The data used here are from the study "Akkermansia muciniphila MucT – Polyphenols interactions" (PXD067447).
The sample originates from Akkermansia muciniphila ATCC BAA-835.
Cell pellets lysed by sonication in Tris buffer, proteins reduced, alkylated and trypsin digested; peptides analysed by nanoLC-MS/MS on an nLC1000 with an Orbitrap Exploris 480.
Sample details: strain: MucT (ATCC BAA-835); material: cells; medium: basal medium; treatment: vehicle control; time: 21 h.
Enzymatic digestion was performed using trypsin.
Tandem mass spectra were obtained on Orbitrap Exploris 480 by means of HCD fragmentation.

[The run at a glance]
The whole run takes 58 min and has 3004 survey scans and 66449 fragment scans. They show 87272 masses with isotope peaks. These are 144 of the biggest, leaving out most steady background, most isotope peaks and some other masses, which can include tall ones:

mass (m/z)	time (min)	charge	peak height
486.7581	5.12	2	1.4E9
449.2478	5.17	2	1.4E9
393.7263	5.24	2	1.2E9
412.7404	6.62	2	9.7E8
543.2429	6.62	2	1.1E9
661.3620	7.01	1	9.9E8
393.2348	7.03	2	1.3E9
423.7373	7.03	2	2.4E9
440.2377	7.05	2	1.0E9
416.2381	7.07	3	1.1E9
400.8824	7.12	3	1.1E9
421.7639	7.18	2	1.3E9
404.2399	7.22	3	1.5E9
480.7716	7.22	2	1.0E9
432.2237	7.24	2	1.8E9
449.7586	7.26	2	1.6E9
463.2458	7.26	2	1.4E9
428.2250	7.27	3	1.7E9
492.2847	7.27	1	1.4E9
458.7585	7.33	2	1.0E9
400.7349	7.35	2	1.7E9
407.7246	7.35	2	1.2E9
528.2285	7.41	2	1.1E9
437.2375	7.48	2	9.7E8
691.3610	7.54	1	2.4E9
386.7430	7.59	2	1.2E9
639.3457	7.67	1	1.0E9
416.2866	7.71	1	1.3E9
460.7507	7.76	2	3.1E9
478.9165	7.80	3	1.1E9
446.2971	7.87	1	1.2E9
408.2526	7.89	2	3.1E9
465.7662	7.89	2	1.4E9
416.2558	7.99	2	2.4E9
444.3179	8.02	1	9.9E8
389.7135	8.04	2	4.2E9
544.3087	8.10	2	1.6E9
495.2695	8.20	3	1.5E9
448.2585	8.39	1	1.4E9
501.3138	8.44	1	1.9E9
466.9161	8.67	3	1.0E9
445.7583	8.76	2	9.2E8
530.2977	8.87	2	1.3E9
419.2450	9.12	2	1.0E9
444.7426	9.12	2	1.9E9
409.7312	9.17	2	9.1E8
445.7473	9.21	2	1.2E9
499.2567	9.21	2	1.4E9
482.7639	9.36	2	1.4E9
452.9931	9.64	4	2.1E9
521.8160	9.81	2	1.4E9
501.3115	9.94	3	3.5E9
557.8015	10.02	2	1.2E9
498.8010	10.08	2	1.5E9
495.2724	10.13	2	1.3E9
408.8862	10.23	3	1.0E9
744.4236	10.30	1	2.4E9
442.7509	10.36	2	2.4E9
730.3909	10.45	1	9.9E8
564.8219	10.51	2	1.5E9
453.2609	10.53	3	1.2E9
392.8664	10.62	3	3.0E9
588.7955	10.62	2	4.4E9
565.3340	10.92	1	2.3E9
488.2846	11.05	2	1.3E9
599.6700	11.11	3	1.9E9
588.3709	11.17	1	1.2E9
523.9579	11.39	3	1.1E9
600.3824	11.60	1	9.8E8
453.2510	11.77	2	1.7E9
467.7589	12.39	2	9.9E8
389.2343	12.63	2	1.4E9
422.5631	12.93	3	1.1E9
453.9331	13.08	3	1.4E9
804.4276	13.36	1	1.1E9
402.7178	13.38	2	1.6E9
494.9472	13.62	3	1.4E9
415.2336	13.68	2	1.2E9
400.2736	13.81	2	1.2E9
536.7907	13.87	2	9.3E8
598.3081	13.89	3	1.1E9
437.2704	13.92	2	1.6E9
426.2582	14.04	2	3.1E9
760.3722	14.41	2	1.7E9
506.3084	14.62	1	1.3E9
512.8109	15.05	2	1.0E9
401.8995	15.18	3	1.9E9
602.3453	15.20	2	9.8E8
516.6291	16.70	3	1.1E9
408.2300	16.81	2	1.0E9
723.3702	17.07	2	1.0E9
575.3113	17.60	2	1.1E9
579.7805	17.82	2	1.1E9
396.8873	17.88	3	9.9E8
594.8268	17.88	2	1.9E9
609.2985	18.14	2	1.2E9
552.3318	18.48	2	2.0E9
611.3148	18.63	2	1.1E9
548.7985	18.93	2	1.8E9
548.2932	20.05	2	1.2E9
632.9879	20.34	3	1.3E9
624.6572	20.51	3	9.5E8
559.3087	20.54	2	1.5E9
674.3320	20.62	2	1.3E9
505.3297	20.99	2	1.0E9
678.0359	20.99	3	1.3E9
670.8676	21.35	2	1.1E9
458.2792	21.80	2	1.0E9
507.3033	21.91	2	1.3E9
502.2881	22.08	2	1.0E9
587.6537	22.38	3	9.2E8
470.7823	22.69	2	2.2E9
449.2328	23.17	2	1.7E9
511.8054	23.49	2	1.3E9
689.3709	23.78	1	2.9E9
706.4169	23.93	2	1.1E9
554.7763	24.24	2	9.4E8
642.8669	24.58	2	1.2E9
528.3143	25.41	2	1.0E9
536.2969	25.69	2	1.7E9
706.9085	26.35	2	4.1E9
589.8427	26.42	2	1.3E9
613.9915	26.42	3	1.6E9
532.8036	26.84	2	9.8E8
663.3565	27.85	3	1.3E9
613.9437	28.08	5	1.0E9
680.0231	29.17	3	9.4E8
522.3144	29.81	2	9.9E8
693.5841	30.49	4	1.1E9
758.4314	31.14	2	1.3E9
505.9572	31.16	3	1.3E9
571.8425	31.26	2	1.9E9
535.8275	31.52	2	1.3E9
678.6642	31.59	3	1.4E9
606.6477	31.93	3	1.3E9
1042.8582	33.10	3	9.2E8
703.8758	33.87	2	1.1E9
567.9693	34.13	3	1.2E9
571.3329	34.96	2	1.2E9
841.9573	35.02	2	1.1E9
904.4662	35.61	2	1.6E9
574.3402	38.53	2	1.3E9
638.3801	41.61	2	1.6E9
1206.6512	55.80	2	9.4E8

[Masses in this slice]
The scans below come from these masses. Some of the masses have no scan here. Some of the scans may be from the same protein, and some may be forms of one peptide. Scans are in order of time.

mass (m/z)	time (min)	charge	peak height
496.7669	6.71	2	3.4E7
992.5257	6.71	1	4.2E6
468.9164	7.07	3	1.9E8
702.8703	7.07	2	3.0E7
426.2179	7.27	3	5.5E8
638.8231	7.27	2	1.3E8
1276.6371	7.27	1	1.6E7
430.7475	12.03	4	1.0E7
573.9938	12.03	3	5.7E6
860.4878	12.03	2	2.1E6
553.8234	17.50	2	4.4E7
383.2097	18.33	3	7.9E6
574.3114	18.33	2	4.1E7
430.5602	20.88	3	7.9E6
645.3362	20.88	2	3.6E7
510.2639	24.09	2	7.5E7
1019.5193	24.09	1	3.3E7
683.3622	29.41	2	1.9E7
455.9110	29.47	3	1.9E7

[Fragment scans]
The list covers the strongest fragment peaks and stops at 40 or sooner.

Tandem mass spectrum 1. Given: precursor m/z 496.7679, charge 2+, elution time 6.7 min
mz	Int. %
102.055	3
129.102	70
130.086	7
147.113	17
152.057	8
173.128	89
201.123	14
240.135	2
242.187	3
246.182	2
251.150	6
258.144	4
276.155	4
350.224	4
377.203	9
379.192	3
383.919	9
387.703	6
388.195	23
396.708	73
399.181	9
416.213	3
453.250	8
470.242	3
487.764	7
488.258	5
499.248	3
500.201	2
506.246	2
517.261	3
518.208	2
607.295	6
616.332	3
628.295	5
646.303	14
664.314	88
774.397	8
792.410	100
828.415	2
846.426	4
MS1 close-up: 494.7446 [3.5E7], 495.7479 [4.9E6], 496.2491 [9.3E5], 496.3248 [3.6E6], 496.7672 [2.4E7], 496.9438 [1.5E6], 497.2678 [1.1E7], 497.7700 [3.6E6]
Candidate: SIKGTETEK
Match probability: 99%
Protein: Rubrerythrin (Amuc_2072, B2UPB0)
Matched peaks:
m/z 147.11: y1
m/z 276.16: y2
m/z 377.20: y3
m/z 506.25: y4
m/z 607.30: y5
m/z 664.31: y6
m/z 792.41: y7
m/z 396.71: y7^2
m/z 453.25: y8^2
m/z 201.12: b2
m/z 616.33: b6
m/z 846.43: b8
m/z 129.10: y1-H2O
m/z 130.09: y1-NH3
m/z 258.14: y2-H2O
m/z 646.30: y6-H2O
m/z 774.40: y7-H2O
m/z 387.70: y7-H2O^2
m/z 388.20: y7-NH3^2
m/z 828.42: b8-H2O
m/z 173.13: a2
m/z 487.76: precursor-H2O^2
m/z 488.26: precursor-NH3^2
m/z 242.19: IK internal
m/z 416.21: KGTE internal
m/z 102.06: E immonium

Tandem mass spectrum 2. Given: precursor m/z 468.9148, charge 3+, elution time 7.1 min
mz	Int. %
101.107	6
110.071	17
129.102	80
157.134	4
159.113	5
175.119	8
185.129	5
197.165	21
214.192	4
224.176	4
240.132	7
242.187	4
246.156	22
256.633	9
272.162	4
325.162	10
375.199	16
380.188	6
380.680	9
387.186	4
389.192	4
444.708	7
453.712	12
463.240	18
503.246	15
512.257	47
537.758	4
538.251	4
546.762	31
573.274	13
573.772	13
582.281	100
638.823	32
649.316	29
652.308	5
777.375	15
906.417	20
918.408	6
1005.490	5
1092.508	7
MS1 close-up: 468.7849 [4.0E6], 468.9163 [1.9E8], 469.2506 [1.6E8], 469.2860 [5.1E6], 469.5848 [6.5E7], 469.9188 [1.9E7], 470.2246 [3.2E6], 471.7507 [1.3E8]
Candidate: KIASVEQHHEAR
Match probability: 99%
Protein: Rubrerythrin (Amuc_2072, B2UPB0)
Matched peaks:
m/z 175.12: y1
m/z 246.16: y2
m/z 375.20: y3
m/z 512.26: y4
m/z 256.63: y4^2
m/z 649.32: y5
m/z 325.16: y5^2
m/z 777.38: y6
m/z 389.19: y6^2
m/z 906.42: y7
m/z 453.71: y7^2
m/z 1005.49: y8
m/z 503.25: y8^2
m/z 1092.51: y9
m/z 546.76: y9^2
m/z 582.28: y10^2
m/z 638.82: y11^2
m/z 242.19: b2
m/z 380.19: y6-H2O^2
m/z 380.68: y6-NH3^2
m/z 444.71: y7-H2O^2
m/z 537.76: y9-H2O^2
m/z 538.25: y9-NH3^2
m/z 573.27: y10-H2O^2
m/z 573.77: y10-NH3^2
m/z 224.18: b2-H2O
m/z 101.11: a1
m/z 214.19: a2
m/z 463.24: precursor-NH3^3
m/z 157.13: IA-CO internal
m/z 185.13: IA internal
m/z 272.16: IAS internal
m/z 387.19: ASVE internal
m/z 110.07: H immonium

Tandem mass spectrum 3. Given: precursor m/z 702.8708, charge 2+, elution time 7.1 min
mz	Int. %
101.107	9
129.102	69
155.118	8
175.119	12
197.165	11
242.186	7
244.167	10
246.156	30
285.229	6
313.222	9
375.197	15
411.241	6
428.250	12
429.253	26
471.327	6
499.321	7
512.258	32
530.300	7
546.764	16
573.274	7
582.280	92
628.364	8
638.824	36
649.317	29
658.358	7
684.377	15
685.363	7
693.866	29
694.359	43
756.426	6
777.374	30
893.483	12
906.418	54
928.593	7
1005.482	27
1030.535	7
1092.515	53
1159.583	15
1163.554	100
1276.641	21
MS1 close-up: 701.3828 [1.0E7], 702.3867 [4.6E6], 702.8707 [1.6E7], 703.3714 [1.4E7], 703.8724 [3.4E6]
The same neutral mass as scan 2, at another charge and at about the same time. Recurring here: that scan's y5, y6, y7, y8, y9, y9^2, y10^2 and y11^2.
Candidate: KIASVEQHHEAR
Match probability: 99%
Protein: Rubrerythrin (Amuc_2072, B2UPB0)
Matched peaks:
m/z 175.12: y1
m/z 246.16: y2
m/z 375.20: y3
m/z 512.26: y4
m/z 649.32: y5
m/z 777.37: y6
m/z 906.42: y7
m/z 1005.48: y8
m/z 1092.52: y9
m/z 546.76: y9^2
m/z 1163.55: y10
m/z 582.28: y10^2
m/z 1276.64: y11
m/z 638.82: y11^2
m/z 242.19: b2
m/z 313.22: b3
m/z 499.32: b5
m/z 628.36: b6
m/z 756.43: b7
m/z 893.48: b8
m/z 1030.54: b9
m/z 1159.58: b10
m/z 573.27: y10-H2O^2
m/z 101.11: a1
m/z 285.23: a3
m/z 471.33: a5
m/z 693.87: precursor-H2O^2
m/z 694.36: precursor-NH3^2

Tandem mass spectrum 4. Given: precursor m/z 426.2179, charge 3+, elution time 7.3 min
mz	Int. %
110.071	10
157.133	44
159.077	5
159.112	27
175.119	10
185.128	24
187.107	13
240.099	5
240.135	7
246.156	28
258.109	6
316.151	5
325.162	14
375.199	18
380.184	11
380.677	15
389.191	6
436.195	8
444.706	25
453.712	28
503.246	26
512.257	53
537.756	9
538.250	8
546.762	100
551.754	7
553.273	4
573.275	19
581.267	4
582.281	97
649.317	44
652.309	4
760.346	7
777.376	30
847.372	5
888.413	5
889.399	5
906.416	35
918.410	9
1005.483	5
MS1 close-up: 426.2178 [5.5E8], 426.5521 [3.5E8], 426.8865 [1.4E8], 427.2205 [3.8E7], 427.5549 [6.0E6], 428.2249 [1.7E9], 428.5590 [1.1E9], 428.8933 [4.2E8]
Against scan 2, this peptide measures about 128.09 Da lighter. Shared peaks include that scan's y6, y6^2, y7, y7^2, y8, y8^2, y9^2 and y10^2.
Candidate: IASVEQHHEAR
Match probability: 99%
Protein: Rubrerythrin (Amuc_2072, B2UPB0)
Matched peaks:
m/z 175.12: y1
m/z 246.16: y2
m/z 375.20: y3
m/z 512.26: y4
m/z 649.32: y5
m/z 325.16: y5^2
m/z 777.38: y6
m/z 389.19: y6^2
m/z 906.42: y7
m/z 453.71: y7^2
m/z 1005.48: y8
m/z 503.25: y8^2
m/z 546.76: y9^2
m/z 582.28: y10^2
m/z 185.13: b2
m/z 760.35: y6-NH3
m/z 380.18: y6-H2O^2
m/z 380.68: y6-NH3^2
m/z 888.41: y7-H2O
m/z 889.40: y7-NH3
m/z 444.71: y7-H2O^2
m/z 537.76: y9-H2O^2
m/z 538.25: y9-NH3^2
m/z 573.28: y10-H2O^2
m/z 157.13: a2
m/z 159.08: AS internal
m/z 159.11: SV-CO internal
m/z 187.11: SV internal
m/z 240.10: EQ-H2O internal
m/z 258.11: EQ internal
m/z 316.15: SVE internal
m/z 110.07: H immonium

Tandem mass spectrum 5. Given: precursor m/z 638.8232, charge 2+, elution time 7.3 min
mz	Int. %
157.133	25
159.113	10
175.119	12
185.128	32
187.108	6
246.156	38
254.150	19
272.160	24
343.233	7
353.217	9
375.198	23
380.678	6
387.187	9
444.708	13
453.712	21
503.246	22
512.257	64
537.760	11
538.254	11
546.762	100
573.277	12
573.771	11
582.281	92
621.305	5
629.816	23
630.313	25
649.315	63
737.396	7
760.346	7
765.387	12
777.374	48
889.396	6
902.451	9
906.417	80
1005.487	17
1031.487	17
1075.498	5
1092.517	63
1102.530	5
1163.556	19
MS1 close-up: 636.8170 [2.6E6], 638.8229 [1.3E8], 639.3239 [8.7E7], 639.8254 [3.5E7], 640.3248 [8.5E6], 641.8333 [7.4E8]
The same neutral mass as scan 4, in a different charge state and at about the same time. Recurring here: scan 4's y5, y6, y7, y7^2, y8, y8^2, y9^2 and y10^2.
Candidate: IASVEQHHEAR
Match probability: 99%
Protein: Rubrerythrin (Amuc_2072, B2UPB0)
Matched peaks:
m/z 175.12: y1
m/z 246.16: y2
m/z 375.20: y3
m/z 512.26: y4
m/z 649.32: y5
m/z 777.37: y6
m/z 906.42: y7
m/z 453.71: y7^2
m/z 1005.49: y8
m/z 503.25: y8^2
m/z 1092.52: y9
m/z 546.76: y9^2
m/z 1163.56: y10
m/z 582.28: y10^2
m/z 185.13: b2
m/z 272.16: b3
m/z 765.39: b7
m/z 902.45: b8
m/z 1031.49: b9
m/z 1102.53: b10
m/z 760.35: y6-NH3
m/z 380.68: y6-NH3^2
m/z 889.40: y7-NH3
m/z 444.71: y7-H2O^2
m/z 1075.50: y9-NH3
m/z 537.76: y9-H2O^2
m/z 538.25: y9-NH3^2
m/z 573.28: y10-H2O^2
m/z 573.77: y10-NH3^2
m/z 254.15: b3-H2O
m/z 353.22: b4-H2O
m/z 157.13: a2
m/z 737.40: a7
m/z 629.82: precursor-H2O^2
m/z 630.31: precursor-NH3^2
m/z 159.11: SV-CO internal
m/z 187.11: SV internal
m/z 387.19: ASVE internal

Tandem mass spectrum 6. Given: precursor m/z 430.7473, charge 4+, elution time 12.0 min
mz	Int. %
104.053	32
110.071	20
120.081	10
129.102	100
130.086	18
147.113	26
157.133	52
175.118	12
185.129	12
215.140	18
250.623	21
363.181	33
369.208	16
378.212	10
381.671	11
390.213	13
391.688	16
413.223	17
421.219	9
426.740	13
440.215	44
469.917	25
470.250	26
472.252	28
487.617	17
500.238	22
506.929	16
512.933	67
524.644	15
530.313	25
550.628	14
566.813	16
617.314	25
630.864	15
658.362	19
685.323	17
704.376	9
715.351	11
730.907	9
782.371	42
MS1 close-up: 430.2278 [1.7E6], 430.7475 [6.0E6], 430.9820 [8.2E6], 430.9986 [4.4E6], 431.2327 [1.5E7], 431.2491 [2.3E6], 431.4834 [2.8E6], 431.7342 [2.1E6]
Candidate: MKSIKGTETEKNLLK
Match probability: 90%
Protein: Rubrerythrin (Amuc_2072, B2UPB0)
Matched peaks:
m/z 147.11: y1
m/z 566.81: y10^2
m/z 378.21: y10^3
m/z 630.86: y11^2
m/z 487.62: y13^3
m/z 530.31: y14^3
m/z 129.10: y1-H2O
m/z 130.09: y1-NH3
m/z 104.05: M immonium
Likely interfering peptide: ALEKRPFPPGQHGMR/4 at m/z 430.98, with y1 175.12, b2 185.13, y3 363.18, y4 500.24, y6 685.32, y7 782.37

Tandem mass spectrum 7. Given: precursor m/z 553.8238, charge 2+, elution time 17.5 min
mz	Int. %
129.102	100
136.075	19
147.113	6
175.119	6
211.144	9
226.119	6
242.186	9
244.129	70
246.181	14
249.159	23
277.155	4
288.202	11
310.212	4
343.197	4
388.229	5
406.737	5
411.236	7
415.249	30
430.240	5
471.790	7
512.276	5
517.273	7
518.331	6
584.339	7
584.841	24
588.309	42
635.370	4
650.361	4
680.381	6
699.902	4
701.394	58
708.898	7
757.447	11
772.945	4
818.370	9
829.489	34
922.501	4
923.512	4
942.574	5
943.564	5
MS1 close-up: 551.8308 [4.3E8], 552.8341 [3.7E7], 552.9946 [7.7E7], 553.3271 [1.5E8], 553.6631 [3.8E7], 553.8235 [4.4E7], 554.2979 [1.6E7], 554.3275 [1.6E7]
Candidate: YLKLAENVR with an M+1 precursor
Match probability: 99%
Protein: Rubrerythrin (Amuc_2072, B2UPB0)
Matched peaks:
m/z 175.12: y1
m/z 388.23: y3
m/z 517.27: y4
m/z 588.31: y5
m/z 701.39: y6
m/z 829.49: y7
m/z 415.25: y7^2
m/z 942.57: y8
m/z 471.79: y8^2
m/z 277.16: b2
m/z 518.33: b4
m/z 406.74: y7-NH3^2
m/z 249.16: a2
m/z 242.19: LK internal
m/z 136.08: Y immonium

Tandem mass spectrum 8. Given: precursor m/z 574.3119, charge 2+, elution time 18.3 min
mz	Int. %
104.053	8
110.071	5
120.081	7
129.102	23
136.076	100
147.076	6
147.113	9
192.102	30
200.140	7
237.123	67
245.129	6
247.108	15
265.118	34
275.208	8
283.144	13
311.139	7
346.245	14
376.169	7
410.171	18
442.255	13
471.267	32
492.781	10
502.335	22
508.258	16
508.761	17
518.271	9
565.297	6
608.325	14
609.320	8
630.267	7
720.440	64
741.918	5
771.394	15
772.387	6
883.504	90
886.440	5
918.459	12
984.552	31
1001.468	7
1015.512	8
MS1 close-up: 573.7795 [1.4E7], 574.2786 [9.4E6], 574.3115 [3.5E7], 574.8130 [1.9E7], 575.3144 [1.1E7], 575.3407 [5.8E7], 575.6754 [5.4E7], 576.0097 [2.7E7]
Candidate: YTYFAGVAKK
Match probability: 99%
Protein: Rubrerythrin (Amuc_2072, B2UPB0)
Matched peaks:
m/z 147.11: y1
m/z 275.21: y2
m/z 346.25: y3
m/z 502.34: y5
m/z 720.44: y7
m/z 883.50: y8
m/z 442.26: y8^2
m/z 984.55: y9
m/z 492.78: y9^2
m/z 265.12: b2
m/z 129.10: y1-H2O
m/z 247.11: b2-H2O
m/z 410.17: b3-H2O
m/z 237.12: a2
m/z 200.14: AK internal
m/z 283.14: YF-CO internal
m/z 311.14: YF internal
m/z 120.08: F immonium
m/z 136.08: Y immonium
Likely interfering peptide: MPFYHPAQR/2 at m/z 573.78, with b3 376.17, y4 471.27, y5 608.33, y6 771.39, y7 918.46, y8 1015.51

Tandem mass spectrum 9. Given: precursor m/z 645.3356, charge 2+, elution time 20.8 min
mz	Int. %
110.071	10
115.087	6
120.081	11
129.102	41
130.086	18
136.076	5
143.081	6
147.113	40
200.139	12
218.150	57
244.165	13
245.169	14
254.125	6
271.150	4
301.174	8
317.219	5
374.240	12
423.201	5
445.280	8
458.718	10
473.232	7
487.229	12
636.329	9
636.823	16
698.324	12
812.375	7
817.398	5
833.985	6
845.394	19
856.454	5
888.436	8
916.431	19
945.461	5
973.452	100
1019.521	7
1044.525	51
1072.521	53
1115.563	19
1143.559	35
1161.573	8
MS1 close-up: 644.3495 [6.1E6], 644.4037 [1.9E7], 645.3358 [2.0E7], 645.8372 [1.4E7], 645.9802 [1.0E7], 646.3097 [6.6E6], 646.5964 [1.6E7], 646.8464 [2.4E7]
Candidate: NRYTYFAGVAK
Match probability: 99%
Protein: Rubrerythrin (Amuc_2072, B2UPB0)
Matched peaks:
m/z 147.11: y1
m/z 218.15: y2
m/z 317.22: y3
m/z 374.24: y4
m/z 445.28: y5
m/z 856.45: y8
m/z 1019.52: y9
m/z 271.15: b2
m/z 698.32: b5
m/z 845.39: b6
m/z 423.20: b6^2
m/z 916.43: b7
m/z 458.72: b7^2
m/z 973.45: b8
m/z 487.23: b8^2
m/z 1072.52: b9
m/z 1143.56: b10
m/z 129.10: y1-H2O
m/z 130.09: y1-NH3
m/z 200.14: y2-H2O
m/z 254.13: b2-NH3
m/z 817.40: a6
m/z 888.44: a7
m/z 945.46: a8
m/z 1044.53: a9
m/z 1115.56: a10
m/z 636.33: precursor-H2O^2
m/z 636.82: precursor-NH3^2
m/z 120.08: F immonium
m/z 136.08: Y immonium

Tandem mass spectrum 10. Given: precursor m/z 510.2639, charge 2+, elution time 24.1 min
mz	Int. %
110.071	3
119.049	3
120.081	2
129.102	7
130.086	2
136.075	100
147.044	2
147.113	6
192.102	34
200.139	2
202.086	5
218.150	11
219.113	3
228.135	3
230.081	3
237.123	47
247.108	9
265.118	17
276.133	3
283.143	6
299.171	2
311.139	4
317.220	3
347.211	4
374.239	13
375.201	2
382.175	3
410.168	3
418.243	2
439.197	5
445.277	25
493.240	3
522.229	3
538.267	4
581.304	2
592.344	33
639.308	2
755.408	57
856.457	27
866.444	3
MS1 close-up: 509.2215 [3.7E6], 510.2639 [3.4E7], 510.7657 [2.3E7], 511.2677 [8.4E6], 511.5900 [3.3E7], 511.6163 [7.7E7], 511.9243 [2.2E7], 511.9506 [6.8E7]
Relative to scan 8, this peptide measures about 128.10 Da lighter. The peaks in common include scan 8's b2 and y1. Moved by the same mass: scan 8's y3 to 218.15 (y2 here), y5 to 374.24 (y4 here), y7 to 592.34 (y6 here), y8 to 755.41 (y7 here), y9 to 856.46 (y8 here).
Candidate: YTYFAGVAK
Match probability: 99%
Protein: Rubrerythrin (Amuc_2072, B2UPB0)
Matched peaks:
m/z 147.11: y1
m/z 218.15: y2
m/z 317.22: y3
m/z 374.24: y4
m/z 445.28: y5
m/z 592.34: y6
m/z 755.41: y7
m/z 856.46: y8
m/z 265.12: b2
m/z 129.10: y1-H2O
m/z 130.09: y1-NH3
m/z 200.14: y2-H2O
m/z 247.11: b2-H2O
m/z 410.17: b3-H2O
m/z 237.12: a2
m/z 219.11: FA internal
m/z 228.14: AGV internal
m/z 276.13: FAG internal
m/z 283.14: YF-CO internal
m/z 299.17: AGVA internal
m/z 311.14: YF internal
m/z 375.20: FAGV internal
m/z 382.18: YFA internal
m/z 439.20: YFAG internal
m/z 120.08: F immonium
m/z 136.08: Y immonium

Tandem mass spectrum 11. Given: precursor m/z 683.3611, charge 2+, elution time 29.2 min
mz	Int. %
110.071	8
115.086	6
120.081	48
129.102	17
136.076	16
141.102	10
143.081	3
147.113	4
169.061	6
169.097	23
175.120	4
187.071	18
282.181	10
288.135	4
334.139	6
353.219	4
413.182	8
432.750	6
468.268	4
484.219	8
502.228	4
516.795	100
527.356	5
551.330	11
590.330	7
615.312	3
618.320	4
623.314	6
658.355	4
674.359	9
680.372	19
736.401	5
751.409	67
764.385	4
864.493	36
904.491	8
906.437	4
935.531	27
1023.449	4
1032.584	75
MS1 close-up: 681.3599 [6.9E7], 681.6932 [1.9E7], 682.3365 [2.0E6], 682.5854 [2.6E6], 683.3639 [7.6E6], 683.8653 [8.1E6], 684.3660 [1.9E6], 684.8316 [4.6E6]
Candidate: EGFPAIAETFRK
Match probability: 99%
Protein: Rubrerythrin (Amuc_2072, B2UPB0)
Matched peaks:
m/z 147.11: y1
m/z 551.33: y4
m/z 680.37: y5
m/z 751.41: y6
m/z 864.49: y7
m/z 432.75: y7^2
m/z 935.53: y8
m/z 468.27: y8^2
m/z 1032.58: y9
m/z 516.80: y9^2
m/z 590.33: y10^2
m/z 187.07: b2
m/z 334.14: b3
m/z 502.23: b5
m/z 615.31: b6
m/z 129.10: y1-H2O
m/z 169.06: b2-H2O
m/z 413.18: b4-H2O
m/z 484.22: b5-H2O
m/z 674.36: precursor-H2O^2
m/z 141.10: PA-CO internal
m/z 169.10: PA internal
m/z 282.18: PAI internal
m/z 353.22: PAIA internal
m/z 120.08: F immonium

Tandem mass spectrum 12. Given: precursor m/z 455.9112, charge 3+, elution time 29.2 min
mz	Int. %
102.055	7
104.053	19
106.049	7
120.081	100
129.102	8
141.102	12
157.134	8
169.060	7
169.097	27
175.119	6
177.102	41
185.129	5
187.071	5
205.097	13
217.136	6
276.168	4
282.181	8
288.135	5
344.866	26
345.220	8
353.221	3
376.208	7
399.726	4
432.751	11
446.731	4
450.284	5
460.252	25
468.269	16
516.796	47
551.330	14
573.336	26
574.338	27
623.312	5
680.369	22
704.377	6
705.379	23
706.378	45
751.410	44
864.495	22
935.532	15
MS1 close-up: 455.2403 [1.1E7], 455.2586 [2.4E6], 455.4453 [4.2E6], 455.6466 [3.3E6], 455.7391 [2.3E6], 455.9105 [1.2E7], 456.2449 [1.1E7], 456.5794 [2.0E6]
The same neutral mass as scan 11, at another charge and at about the same time. Shared peaks include scan 11's y4, y5, y6, y7, y7^2, y8, y8^2 and y9^2.
Candidate: EGFPAIAETFRK
Match probability: 99%
Protein: Rubrerythrin (Amuc_2072, B2UPB0)
Matched peaks:
m/z 450.28: y3
m/z 551.33: y4
m/z 276.17: y4^2
m/z 680.37: y5
m/z 751.41: y6
m/z 376.21: y6^2
m/z 864.50: y7
m/z 432.75: y7^2
m/z 935.53: y8
m/z 468.27: y8^2
m/z 516.80: y9^2
m/z 344.87: y9^3
m/z 187.07: b2
m/z 129.10: y1-H2O
m/z 169.06: b2-H2O
m/z 102.06: a1
m/z 141.10: PA-CO internal
m/z 157.13: AI-CO internal
m/z 169.10: PA internal
m/z 177.10: GF-CO internal
m/z 185.13: AI internal
m/z 205.10: GF internal
m/z 282.18: PAI internal
m/z 353.22: PAIA internal
m/z 120.08: F immonium

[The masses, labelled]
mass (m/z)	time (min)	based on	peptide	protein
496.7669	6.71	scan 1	SIKGTETEK	Rubrerythrin (B2UPB0)
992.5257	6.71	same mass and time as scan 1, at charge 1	SIKGTETEK	Rubrerythrin (B2UPB0)
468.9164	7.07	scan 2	KIASVEQHHEAR	Rubrerythrin (B2UPB0)
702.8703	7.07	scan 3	KIASVEQHHEAR	Rubrerythrin (B2UPB0)
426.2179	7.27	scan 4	IASVEQHHEAR	Rubrerythrin (B2UPB0)
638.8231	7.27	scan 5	IASVEQHHEAR	Rubrerythrin (B2UPB0)
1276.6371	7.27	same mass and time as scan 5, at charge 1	IASVEQHHEAR	Rubrerythrin (B2UPB0)
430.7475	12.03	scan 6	MKSIKGTETEKNLLK	Rubrerythrin (B2UPB0)
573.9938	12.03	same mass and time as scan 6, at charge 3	MKSIKGTETEKNLLK	Rubrerythrin (B2UPB0)
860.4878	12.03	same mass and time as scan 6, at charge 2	MKSIKGTETEKNLLK	Rubrerythrin (B2UPB0)
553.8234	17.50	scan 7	YLKLAENVR with an M+1 precursor	Rubrerythrin (B2UPB0)
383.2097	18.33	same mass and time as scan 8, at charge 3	YTYFAGVAKK	Rubrerythrin (B2UPB0)
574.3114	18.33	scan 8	YTYFAGVAKK	Rubrerythrin (B2UPB0)
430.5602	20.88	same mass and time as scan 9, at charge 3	NRYTYFAGVAK	Rubrerythrin (B2UPB0)
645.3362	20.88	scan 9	NRYTYFAGVAK	Rubrerythrin (B2UPB0)
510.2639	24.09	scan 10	YTYFAGVAK	Rubrerythrin (B2UPB0)
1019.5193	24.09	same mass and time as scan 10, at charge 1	YTYFAGVAK	Rubrerythrin (B2UPB0)
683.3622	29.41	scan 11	EGFPAIAETFRK	Rubrerythrin (B2UPB0)
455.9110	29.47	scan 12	EGFPAIAETFRK	Rubrerythrin (B2UPB0)

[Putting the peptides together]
- Scans 1, 2, 3, 4, 5, 6, 7, 8, 9, 10, 11 and 12: 9 peptides of Rubrerythrin (Amuc_2072, B2UPB0). These scans cover residues 1-15, 25-36 and 112-143 of its 191 residues.